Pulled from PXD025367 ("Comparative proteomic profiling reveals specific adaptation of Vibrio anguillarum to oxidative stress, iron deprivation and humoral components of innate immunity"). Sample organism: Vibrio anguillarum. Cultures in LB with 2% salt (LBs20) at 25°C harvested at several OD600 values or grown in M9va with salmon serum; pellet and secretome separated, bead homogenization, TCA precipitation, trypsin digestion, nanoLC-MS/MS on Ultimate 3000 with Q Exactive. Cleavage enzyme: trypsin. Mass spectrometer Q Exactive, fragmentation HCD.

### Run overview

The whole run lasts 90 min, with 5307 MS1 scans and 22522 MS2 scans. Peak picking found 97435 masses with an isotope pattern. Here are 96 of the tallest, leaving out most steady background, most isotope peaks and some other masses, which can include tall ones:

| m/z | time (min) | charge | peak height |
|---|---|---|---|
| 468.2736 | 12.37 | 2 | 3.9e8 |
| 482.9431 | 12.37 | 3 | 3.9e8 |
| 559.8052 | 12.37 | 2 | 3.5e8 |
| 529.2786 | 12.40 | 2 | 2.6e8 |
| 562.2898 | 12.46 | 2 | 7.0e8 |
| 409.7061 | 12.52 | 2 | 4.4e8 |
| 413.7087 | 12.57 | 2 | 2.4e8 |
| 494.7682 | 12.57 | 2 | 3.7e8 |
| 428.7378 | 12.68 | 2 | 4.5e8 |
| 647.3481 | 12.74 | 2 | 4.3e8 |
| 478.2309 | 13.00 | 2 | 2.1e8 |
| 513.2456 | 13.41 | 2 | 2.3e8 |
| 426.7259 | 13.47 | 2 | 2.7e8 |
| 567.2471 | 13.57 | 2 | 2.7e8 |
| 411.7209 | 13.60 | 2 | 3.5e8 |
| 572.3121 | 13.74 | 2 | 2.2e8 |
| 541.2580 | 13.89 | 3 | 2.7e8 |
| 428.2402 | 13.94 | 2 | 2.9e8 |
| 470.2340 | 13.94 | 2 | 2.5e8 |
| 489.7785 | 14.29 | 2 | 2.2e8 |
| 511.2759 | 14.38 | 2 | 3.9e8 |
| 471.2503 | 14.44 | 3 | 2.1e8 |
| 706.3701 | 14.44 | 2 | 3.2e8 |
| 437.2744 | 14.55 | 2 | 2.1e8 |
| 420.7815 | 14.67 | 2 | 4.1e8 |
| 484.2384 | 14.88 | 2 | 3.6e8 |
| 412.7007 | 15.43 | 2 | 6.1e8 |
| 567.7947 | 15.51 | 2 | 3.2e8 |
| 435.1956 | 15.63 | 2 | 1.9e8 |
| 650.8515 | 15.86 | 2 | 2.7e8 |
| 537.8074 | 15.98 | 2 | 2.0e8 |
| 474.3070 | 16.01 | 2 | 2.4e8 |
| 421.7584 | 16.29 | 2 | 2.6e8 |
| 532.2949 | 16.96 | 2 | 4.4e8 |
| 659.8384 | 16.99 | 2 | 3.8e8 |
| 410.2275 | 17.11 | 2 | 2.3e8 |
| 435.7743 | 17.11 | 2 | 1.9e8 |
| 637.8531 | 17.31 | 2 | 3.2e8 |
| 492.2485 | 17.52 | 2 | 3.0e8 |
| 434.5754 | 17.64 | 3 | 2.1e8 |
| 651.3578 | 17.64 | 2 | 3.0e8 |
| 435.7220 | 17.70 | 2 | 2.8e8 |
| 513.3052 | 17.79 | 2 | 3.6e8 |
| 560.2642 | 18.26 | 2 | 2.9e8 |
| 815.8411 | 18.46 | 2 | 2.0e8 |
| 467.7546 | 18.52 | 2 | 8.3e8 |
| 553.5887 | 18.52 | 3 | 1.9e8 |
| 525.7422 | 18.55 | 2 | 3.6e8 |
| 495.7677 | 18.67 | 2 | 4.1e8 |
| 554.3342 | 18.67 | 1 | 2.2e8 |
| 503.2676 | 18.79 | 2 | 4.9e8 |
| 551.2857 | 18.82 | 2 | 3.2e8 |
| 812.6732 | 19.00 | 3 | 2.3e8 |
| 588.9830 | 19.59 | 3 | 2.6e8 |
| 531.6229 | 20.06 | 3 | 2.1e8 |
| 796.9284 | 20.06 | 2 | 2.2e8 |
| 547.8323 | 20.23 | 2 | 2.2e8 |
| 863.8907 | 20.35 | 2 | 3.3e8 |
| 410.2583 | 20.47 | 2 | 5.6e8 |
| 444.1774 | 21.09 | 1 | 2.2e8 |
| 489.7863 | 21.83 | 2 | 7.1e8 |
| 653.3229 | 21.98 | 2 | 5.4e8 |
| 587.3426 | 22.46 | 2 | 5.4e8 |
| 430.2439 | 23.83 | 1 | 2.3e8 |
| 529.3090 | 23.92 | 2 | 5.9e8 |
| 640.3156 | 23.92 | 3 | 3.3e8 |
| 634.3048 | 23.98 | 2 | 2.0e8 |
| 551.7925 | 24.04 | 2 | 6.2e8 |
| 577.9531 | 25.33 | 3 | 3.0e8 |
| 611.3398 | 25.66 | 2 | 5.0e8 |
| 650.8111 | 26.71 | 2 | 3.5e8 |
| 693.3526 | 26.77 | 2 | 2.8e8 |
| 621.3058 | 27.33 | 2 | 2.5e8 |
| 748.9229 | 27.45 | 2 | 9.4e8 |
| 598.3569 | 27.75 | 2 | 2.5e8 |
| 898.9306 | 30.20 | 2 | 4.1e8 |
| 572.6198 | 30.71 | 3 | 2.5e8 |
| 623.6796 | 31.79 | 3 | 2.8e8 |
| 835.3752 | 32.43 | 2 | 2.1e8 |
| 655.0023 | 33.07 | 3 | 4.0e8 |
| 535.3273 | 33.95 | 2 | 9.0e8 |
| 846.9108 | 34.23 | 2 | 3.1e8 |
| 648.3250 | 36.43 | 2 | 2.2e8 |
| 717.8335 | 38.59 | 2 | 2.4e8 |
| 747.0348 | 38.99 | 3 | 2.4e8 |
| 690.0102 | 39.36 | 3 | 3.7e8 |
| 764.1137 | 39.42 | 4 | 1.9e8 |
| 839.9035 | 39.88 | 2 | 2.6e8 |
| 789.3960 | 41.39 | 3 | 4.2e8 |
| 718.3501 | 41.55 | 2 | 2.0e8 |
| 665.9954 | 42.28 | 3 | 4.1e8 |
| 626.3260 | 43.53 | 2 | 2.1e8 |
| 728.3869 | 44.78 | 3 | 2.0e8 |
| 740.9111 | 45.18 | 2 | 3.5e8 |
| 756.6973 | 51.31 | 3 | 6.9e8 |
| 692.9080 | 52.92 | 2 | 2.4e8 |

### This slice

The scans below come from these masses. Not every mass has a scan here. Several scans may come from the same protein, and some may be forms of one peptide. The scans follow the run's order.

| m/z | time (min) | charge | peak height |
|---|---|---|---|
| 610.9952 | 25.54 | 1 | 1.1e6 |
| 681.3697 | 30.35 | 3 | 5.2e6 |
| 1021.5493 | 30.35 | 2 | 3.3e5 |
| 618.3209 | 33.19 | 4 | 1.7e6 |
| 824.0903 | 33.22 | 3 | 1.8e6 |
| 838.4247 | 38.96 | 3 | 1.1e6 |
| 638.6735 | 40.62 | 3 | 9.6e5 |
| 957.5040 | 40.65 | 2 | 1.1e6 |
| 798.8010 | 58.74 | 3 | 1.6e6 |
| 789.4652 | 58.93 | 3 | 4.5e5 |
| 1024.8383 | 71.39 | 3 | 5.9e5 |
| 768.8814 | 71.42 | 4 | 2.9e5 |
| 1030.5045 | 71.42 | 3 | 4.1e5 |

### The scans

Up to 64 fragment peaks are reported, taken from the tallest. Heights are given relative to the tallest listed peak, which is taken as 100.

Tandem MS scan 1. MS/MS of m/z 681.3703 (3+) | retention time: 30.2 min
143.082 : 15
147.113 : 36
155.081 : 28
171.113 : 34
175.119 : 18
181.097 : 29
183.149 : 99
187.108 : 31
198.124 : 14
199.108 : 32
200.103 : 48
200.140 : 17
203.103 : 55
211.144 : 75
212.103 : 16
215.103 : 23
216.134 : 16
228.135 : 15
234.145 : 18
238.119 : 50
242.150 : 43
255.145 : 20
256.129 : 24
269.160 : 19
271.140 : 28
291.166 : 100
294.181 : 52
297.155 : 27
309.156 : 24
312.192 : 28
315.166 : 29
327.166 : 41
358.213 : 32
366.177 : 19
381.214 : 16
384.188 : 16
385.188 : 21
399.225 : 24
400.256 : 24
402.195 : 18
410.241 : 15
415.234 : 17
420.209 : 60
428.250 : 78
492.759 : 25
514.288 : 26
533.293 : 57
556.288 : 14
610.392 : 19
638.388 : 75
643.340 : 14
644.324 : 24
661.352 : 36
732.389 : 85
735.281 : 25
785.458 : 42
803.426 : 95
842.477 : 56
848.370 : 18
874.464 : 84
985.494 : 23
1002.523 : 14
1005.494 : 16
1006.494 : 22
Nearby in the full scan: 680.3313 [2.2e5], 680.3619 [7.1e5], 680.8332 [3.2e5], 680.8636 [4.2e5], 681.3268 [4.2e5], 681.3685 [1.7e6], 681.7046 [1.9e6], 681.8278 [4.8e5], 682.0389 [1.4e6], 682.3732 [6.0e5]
Candidates, best first:
  KADLPIFGPTQAAAQLEGSK 0.99
Fragment matches: internal AA (143.082), y1 (147.113), internal GP (155.081), internal PT-CO (171.113), internal PT-H2O (181.097), internal LP-CO (183.149), internal PT (199.108), internal QA (200.103), b2 (200.140), internal LP (211.144), y2-H2O (216.134), y2 (234.145), internal GPT-H2O (238.119), internal QL (242.150), internal GPT (256.129), internal QAA (271.140), y3 (291.166), b3-H2O (297.155), internal PTQ-H2O (309.156), b3 (315.166), internal PTQ (327.166), internal PIF (358.213), internal GPTQ (384.188), a4 (400.256), y4-H2O (402.195), b4-H2O (410.241), internal PIFG (415.234), y4 (420.209), b4 (428.250), y10-H2O^2 (492.759), y5 (533.293), a6 (610.392), b6 (638.388), y6-H2O (643.340), y6-NH3 (644.324), y6 (661.352), y7 (732.389), b7 (785.458), y8 (803.426), b8 (842.477), y9 (874.464), y10-NH3 (985.494), y10 (1002.523)

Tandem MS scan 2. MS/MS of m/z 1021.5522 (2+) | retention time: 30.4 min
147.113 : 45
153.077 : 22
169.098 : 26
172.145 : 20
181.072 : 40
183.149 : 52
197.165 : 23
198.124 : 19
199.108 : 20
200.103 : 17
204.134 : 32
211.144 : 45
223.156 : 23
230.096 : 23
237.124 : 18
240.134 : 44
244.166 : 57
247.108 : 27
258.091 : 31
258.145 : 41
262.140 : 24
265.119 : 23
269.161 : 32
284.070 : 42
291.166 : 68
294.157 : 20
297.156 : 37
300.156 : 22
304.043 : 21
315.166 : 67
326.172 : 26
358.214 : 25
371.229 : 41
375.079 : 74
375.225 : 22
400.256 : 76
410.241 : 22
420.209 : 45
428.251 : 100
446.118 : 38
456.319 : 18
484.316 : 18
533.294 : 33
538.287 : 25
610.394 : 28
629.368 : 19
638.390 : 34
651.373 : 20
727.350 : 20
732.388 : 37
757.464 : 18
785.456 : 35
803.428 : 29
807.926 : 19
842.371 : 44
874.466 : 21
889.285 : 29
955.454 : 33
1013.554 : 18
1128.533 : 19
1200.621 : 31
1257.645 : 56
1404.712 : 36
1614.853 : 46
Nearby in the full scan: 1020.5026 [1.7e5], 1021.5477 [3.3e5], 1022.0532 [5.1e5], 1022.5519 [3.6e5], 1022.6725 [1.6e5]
The same neutral mass as scan 1, at another charge and at about the same time. Shared peaks include scan 1's b7, y1, y3, y4, y5, y7, y8 and y9.
Candidates, best first:
  KADLPIFGPTQAAAQLEGSK 0.99
Fragment matches: y1 (147.113), a2 (172.145), y3 (291.166), b3-H2O (297.156), internal ADL (300.156), b3 (315.166), internal DLP (326.172), internal PIF (358.214), a4 (400.256), b4-H2O (410.241), y4 (420.209), b4 (428.251), y5 (533.294), a6 (610.394), b6 (638.390), y7 (732.388), a7 (757.464), b7 (785.456), y8 (803.428), y16^2 (807.926), y9 (874.466), y12 (1200.621), y13 (1257.645), y14 (1404.712), y16 (1614.853)

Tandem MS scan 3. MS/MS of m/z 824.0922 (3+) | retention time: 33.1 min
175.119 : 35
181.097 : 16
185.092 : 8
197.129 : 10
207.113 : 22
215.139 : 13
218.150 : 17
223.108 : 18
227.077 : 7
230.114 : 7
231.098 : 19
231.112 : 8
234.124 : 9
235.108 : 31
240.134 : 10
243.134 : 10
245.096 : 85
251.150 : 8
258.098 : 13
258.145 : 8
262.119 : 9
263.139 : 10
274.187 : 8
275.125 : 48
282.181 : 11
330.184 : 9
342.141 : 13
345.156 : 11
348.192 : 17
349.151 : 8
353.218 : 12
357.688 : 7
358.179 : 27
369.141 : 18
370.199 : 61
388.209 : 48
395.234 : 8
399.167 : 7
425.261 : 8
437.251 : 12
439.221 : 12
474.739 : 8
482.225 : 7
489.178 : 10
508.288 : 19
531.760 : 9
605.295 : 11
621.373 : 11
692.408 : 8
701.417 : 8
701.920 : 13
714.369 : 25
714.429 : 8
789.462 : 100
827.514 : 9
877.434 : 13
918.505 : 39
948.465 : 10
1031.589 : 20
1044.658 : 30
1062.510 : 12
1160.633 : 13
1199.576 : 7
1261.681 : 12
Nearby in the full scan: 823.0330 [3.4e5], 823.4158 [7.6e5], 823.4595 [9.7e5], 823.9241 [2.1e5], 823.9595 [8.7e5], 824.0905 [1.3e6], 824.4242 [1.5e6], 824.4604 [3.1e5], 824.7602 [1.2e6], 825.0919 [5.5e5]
Candidates, best first:
  HHIPTGAYANFTEIEPALAYVR 0.99
Fragment matches: y1 (175.119), internal AY-CO (207.113), internal TGA (230.114), internal TE (231.098), internal NF-CO (234.124), internal AY (235.108), b4^2 (243.134), internal HI (251.150), internal NF (262.119), internal YV (263.139), y2 (274.187), b2 (275.125), internal PAL (282.181), internal LAY (348.192), internal YAN (349.151), internal PALA (353.218), b7^2 (357.688), b3-H2O (370.199), b3 (388.209), y7^2 (395.234), y3 (437.251), b8^2 (439.221), b9^2 (474.739), y4 (508.288), b10^2 (531.760), b11^2 (605.295), y5 (621.373), y6 (692.408), b7 (714.369), y7 (789.462), b8 (877.434), y8 (918.505), b9 (948.465), y9 (1031.589), b10 (1062.510), y10 (1160.633), y11 (1261.681)

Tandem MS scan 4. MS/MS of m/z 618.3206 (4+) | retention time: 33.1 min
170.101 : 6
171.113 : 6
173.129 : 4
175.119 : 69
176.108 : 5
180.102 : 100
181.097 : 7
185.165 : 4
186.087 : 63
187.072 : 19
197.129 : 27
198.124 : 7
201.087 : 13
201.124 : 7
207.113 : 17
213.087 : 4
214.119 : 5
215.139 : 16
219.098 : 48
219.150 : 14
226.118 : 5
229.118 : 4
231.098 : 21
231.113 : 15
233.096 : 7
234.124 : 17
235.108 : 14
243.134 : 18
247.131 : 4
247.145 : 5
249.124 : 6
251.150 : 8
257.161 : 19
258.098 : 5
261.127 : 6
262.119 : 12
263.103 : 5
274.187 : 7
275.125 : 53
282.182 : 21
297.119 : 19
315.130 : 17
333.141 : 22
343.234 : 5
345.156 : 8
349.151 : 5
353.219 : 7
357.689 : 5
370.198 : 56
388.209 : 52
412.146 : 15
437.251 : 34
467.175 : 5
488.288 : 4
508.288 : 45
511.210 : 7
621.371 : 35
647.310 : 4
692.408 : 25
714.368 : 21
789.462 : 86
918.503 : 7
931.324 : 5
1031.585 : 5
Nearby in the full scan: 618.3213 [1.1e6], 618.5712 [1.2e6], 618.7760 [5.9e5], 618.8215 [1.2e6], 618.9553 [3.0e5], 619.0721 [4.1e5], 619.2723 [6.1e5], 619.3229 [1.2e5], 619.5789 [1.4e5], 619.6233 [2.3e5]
Same neutral mass as scan 3, at another charge and at about the same time. Recurring here: scan 3's y2, y3, y4, y5, y6, y7, y8 and y9.
Candidates, best first:
  HHIPTGAYANFTEIEPALAYVR 0.99
Fragment matches: y1 (175.119), internal AN (186.087), internal AY-CO (207.113), internal TE-H2O (213.087), internal TE (231.098), internal FT-H2O (231.113), internal NF-CO (234.124), internal AY (235.108), b4^2 (243.134), a2 (247.131), internal FT (249.124), internal HI (251.150), y2-NH3 (257.161), internal NF (262.119), y2 (274.187), b2 (275.125), internal PAL (282.182), internal YAN (349.151), internal PALA (353.219), b7^2 (357.689), b3-H2O (370.198), b3 (388.209), y3 (437.251), y4 (508.288), y5 (621.371), b12-NH3^2 (647.310), y6 (692.408), b7 (714.368), y7 (789.462), y8 (918.503), y9 (1031.585)

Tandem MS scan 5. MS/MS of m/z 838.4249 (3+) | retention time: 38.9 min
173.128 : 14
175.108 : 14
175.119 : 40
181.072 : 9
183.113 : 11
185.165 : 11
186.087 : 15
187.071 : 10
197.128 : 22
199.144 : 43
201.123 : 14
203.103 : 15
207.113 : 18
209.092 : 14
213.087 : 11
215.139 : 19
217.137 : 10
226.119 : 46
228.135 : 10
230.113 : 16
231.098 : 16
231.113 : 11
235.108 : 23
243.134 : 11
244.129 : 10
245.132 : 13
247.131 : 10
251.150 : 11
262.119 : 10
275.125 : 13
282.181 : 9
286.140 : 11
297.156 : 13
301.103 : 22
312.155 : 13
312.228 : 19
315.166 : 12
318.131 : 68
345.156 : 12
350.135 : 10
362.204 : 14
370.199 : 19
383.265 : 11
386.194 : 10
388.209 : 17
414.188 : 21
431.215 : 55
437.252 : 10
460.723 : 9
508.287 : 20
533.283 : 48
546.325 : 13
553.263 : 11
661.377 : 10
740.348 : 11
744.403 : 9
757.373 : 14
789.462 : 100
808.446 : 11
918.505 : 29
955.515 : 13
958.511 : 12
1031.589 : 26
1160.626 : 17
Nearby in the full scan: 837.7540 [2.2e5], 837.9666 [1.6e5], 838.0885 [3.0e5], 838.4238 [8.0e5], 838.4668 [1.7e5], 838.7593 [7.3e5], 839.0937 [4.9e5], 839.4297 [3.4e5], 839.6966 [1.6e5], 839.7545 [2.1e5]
Against scan 3, the neutral mass is about 43.00 Da heavier. The peaks in common include that scan's y1, y3, y4, y7, y8, y9 and y10. Shifted by that mass, divided by the ion's charge: scan 3's b2 to 318.131, b3 to 431.215, b7 to 757.373, b8^2 to 460.723, b10^2 to 553.263.
Candidates, best first:
  [Carbamyl]-HHIPTGAYANFTEIEPALAYVR 0.90
Fragment matches: y1 (175.119), b1 (181.072), internal TGA (230.113), internal PAL (282.181), b2 (318.131), b3 (431.215), y3 (437.252), b8^2 (460.723), y4 (508.287), b10^2 (553.263), b7 (757.373), y7 (789.462), y8 (918.505), y9 (1031.589), y10 (1160.626)

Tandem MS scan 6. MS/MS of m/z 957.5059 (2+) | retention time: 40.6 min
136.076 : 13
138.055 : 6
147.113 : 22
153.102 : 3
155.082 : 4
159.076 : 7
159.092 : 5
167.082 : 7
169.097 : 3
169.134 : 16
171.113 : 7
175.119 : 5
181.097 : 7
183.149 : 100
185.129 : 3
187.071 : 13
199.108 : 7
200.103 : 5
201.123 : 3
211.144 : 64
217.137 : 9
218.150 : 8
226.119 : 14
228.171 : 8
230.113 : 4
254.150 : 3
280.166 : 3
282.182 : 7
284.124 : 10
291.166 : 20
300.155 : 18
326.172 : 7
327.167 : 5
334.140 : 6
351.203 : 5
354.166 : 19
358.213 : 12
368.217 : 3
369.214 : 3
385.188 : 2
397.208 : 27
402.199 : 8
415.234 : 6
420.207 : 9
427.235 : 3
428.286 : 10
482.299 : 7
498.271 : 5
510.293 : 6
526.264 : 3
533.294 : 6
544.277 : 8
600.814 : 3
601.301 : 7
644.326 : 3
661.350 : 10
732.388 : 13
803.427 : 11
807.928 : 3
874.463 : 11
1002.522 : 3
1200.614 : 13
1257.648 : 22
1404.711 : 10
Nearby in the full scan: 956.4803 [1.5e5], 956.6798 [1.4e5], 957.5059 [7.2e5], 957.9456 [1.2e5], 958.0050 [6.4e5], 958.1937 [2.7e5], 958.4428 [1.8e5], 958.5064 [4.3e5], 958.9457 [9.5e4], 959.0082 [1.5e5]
Against scan 1, this peptide measures about 128.09 Da lighter. Recurring here: scan 1's y3, y4, y5, y6, y7, y8, y9 and y10. Moved by the same mass: scan 1's b3 to 187.071 (b2 here), b4 to 300.155 (b3 here), b6 to 510.293 (b5 here).
Candidates, best first:
  ADLPIFGPTQAAAQLEGSK 0.99
Fragment matches: y1 (147.113), a2 (159.076), b2 (187.071), y3 (291.166), b3 (300.155), internal DLP (326.172), internal PTQ (327.167), internal PIF (358.213), a4 (369.214), b4 (397.208), y4-H2O (402.199), internal PIFG (415.234), y4 (420.207), a5 (482.299), b5 (510.293), y5 (533.294), y12^2 (600.814), y6-NH3 (644.326), y6 (661.350), y7 (732.388), y8 (803.427), y16^2 (807.928), y9 (874.463), y10 (1002.522), y12 (1200.614), y13 (1257.648), y14 (1404.711)

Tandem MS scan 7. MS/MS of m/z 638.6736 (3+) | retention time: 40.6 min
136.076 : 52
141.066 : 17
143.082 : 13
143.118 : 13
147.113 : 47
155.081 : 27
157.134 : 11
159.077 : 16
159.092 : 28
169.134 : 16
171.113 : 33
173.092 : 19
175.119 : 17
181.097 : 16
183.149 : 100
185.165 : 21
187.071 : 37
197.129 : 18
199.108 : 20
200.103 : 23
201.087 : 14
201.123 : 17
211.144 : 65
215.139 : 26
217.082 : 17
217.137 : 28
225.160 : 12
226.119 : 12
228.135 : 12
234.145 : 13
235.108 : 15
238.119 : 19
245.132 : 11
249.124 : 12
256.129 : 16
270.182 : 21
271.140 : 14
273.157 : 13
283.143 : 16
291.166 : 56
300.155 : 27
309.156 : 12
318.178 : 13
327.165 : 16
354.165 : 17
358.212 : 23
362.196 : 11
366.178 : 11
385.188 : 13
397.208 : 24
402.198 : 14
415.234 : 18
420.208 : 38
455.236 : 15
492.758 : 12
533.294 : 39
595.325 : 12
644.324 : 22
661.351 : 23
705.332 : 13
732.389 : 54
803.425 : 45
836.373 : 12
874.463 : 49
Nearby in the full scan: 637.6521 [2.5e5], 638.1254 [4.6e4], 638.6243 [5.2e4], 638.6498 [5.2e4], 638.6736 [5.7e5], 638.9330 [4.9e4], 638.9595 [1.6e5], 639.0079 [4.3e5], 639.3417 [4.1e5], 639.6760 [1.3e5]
The same neutral mass as scan 6, at another charge and at about the same time. The peaks in common include scan 6's y1, y3, y4, y5, y6, y7, y8 and y9.
Candidates, best first:
  ADLPIFGPTQAAAQLEGSK 0.99
Fragment matches: y1 (147.113), a2 (159.077), b2 (187.071), y2 (234.145), internal GPT-H2O (238.119), internal GPT (256.129), internal QAA (271.140), y3-H2O (273.157), y3 (291.166), b3 (300.155), internal PTQ-H2O (309.156), internal PTQ (327.165), internal PIF (358.212), b4 (397.208), y4-H2O (402.198), internal PIFG (415.234), y4 (420.208), y10-H2O^2 (492.758), y5 (533.294), y6-NH3 (644.324), y6 (661.351), y7 (732.389), y8 (803.425), y9 (874.463)

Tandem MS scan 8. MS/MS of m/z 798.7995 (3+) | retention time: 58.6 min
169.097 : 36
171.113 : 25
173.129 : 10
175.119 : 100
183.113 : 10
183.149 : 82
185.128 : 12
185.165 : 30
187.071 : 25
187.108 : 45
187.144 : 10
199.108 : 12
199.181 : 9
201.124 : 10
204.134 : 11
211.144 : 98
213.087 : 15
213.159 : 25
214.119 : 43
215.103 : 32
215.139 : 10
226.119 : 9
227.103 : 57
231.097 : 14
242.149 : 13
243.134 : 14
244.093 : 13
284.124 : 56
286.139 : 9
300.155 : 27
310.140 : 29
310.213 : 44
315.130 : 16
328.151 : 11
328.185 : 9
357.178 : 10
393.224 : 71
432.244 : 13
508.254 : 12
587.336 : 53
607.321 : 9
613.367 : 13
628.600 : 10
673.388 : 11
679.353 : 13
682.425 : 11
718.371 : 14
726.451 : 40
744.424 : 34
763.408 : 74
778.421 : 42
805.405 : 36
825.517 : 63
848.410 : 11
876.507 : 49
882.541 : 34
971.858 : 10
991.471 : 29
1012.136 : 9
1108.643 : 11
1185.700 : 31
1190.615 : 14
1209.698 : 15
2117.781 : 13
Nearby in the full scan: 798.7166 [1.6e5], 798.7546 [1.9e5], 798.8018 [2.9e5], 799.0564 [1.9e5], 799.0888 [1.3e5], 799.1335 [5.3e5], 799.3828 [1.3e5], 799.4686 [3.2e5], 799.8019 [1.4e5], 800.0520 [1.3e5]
Candidates, best first:
  RIELTIVGPETPLVLGVVDAFR 0.99
Fragment matches: y1 (175.119), internal GPE (284.124), internal VDA (286.139), internal PET-H2O (310.140), internal PLV (310.213), internal PET (328.151), y3 (393.224), y4 (508.254), y5 (607.321), b5 (613.367), b6 (726.451), y7 (763.408), b7 (825.517), b8 (882.541), b10 (1108.643), y11 (1185.700), b11 (1209.698)

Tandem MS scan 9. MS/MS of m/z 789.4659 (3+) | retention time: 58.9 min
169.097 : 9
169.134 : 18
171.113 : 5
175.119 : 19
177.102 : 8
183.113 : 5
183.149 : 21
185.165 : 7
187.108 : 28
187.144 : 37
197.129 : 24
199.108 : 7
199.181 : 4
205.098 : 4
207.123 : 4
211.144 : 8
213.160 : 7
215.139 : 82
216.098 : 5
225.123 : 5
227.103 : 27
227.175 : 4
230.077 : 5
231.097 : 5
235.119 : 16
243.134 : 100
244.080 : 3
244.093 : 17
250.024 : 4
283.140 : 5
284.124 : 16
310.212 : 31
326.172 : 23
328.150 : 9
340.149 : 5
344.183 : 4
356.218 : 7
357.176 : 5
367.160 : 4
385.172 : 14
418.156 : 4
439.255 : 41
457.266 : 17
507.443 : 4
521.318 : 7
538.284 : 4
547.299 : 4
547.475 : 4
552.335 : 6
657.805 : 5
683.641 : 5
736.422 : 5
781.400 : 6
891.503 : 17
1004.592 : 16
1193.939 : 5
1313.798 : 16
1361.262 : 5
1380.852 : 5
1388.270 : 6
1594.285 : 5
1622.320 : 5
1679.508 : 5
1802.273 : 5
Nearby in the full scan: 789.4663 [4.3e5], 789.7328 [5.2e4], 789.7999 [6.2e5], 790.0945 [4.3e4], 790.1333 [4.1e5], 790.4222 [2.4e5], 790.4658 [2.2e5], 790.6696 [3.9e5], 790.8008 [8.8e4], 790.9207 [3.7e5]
Candidates, best first:
  IELTIVGPETPLVLGVVDAFRK 0.90
Fragment matches: a2 (215.139), b2-H2O (225.123), b2 (243.134), internal GPE (284.124), internal PLV (310.212), internal ELT-H2O (326.172), internal PET (328.150), internal ELT (344.183), b3 (356.218), internal GPET (385.172), b4-H2O (439.255), b4 (457.266), y4 (521.318), internal PETPL (538.284), y10^2 (552.335), y8 (891.503), y9 (1004.592), y12 (1313.798)

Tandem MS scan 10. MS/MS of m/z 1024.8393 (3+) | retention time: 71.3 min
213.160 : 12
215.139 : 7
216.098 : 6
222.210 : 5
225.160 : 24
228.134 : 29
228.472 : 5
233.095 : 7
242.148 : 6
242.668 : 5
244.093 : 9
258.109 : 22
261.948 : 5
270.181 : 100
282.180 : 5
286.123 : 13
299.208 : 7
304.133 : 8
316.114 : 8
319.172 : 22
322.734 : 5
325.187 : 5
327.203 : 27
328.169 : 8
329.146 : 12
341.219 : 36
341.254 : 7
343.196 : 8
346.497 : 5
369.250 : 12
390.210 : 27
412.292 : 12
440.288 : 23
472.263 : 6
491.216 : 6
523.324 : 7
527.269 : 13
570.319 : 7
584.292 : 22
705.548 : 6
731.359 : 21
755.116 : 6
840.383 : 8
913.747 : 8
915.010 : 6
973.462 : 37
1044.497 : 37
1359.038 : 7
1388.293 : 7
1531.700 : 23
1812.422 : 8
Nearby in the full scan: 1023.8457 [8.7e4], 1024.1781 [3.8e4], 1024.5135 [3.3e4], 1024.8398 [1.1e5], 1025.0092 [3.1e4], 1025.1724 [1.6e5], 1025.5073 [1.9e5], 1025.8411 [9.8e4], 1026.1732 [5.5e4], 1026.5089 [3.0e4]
Candidates, best first:
  GVIVAMTLQEAEDAIQDMLAGNAFGHAGSR 0.90
Fragment matches: internal VI (213.160), internal TL (215.139), internal AGS (216.098), internal MT (233.095), internal LQ (242.148), internal QD (244.093), internal QE (258.109), b3 (270.181), internal AMT-H2O (286.123), internal AMT (304.133), internal AED (316.114), y3 (319.172), internal TLQ-H2O (325.187), internal QEA (329.146), a4 (341.254), internal TLQ (343.196), b4 (369.250), y4 (390.210), a5 (412.292), b5 (440.288), y5 (527.269), y6 (584.292), y7 (731.359), y10 (973.462), y11 (1044.497), y15 (1531.700)

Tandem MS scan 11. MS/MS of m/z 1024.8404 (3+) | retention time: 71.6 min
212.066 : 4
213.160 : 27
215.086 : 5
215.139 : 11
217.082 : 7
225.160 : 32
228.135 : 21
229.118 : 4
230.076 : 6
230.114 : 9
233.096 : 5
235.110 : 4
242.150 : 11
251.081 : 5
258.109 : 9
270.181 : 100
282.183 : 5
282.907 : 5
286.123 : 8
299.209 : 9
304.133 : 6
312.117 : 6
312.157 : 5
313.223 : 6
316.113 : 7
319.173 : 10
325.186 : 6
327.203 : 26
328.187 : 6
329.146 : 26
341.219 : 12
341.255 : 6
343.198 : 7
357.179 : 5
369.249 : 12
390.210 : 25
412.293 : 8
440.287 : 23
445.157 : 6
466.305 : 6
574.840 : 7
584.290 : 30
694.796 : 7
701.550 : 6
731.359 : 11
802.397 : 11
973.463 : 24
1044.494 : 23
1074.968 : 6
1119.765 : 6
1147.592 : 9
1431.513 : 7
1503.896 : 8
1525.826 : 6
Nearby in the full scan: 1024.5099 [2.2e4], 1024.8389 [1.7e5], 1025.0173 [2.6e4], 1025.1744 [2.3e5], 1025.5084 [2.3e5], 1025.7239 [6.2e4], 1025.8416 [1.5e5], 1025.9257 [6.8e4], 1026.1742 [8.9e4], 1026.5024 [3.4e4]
The same precursor as scan 10 and at about the same time. The peaks in common include that scan's b4, b5, y3, y4, y6, y7, y10 and y11.
Candidates, best first:
  GVIVAMTLQEAEDAIQDMLAGNAFGHAGSR 0.90
Fragment matches: internal VI (213.160), internal MT-H2O (215.086), internal TL (215.139), internal QE-CO (230.114), internal MT (233.096), internal LQ (242.150), internal QE (258.109), b3 (270.181), internal AMT-H2O (286.123), internal AMT (304.133), internal AED (316.113), y3 (319.173), internal TLQ-H2O (325.186), internal QEA (329.146), a4 (341.255), internal TLQ (343.198), y7-H2O^2 (357.179), b4 (369.249), y4 (390.210), a5 (412.293), b5 (440.287), internal EAED (445.157), y6 (584.290), y7 (731.359), y8 (802.397), y10 (973.463), y11 (1044.494)

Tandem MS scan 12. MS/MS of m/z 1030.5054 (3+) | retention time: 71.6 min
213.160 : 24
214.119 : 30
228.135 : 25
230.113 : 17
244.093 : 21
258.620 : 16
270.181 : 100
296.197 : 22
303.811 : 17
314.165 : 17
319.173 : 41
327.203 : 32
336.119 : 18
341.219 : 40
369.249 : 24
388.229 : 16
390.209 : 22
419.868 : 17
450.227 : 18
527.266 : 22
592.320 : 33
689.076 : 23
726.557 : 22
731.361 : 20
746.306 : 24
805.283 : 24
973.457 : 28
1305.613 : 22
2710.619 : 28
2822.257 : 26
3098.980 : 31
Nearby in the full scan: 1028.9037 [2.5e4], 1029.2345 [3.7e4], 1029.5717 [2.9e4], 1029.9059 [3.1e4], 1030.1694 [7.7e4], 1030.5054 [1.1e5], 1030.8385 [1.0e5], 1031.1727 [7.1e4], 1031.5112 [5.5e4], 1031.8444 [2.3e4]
Candidates, best first:
  GVIVAMTLQEAEDAIQDM[Oxidation]LAGNAFGHAGSR with an M+1 precursor 0.35
  GVIVAM[Oxidation]TLQEAEDAIQDMLAGNAFGHAGSR with an M+1 precursor 0.25
Fragment matches under the best match: b3 (270.181), y3 (319.173), b4 (369.249), y4 (390.209), y5 (527.266), y7 (731.361), y10 (973.457)

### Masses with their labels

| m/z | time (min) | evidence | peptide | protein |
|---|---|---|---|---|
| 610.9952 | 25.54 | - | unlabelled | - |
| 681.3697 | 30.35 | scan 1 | KADLPIFGPTQAAAQLEGSK | purD |
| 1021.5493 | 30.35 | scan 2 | KADLPIFGPTQAAAQLEGSK | purD |
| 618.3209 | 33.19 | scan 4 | HHIPTGAYANFTEIEPALAYVR | purD |
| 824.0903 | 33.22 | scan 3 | HHIPTGAYANFTEIEPALAYVR | purD |
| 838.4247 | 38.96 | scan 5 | [Carbamyl]-HHIPTGAYANFTEIEPALAYVR | purD |
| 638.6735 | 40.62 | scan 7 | ADLPIFGPTQAAAQLEGSK | purD |
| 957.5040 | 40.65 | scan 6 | ADLPIFGPTQAAAQLEGSK | purD |
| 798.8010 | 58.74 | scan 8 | RIELTIVGPETPLVLGVVDAFR | purD |
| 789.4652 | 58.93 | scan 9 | IELTIVGPETPLVLGVVDAFRK | purD |
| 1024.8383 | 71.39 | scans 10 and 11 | GVIVAMTLQEAEDAIQDMLAGNAFGHAGSR | purD |
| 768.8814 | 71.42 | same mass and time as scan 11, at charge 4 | GVIVAMTLQEAEDAIQDMLAGNAFGHAGSR | purD |
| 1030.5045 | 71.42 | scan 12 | GVIVAMTLQEAEDAIQDM[Oxidation]LAGNAFGHAGSR with an M+1 precursor (only a guess) | purD, if the peptide is right |

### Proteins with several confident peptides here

- Scans 1, 2, 3, 4, 5, 6, 7, 8, 9, 10 and 11: 6 peptides of Phosphoribosylamine--glycine ligase (purD, A0AAW4ART4). These scans cover residues 64-105, 115-136 and 154-183 of its 431 residues. Scan 12 may belong here too.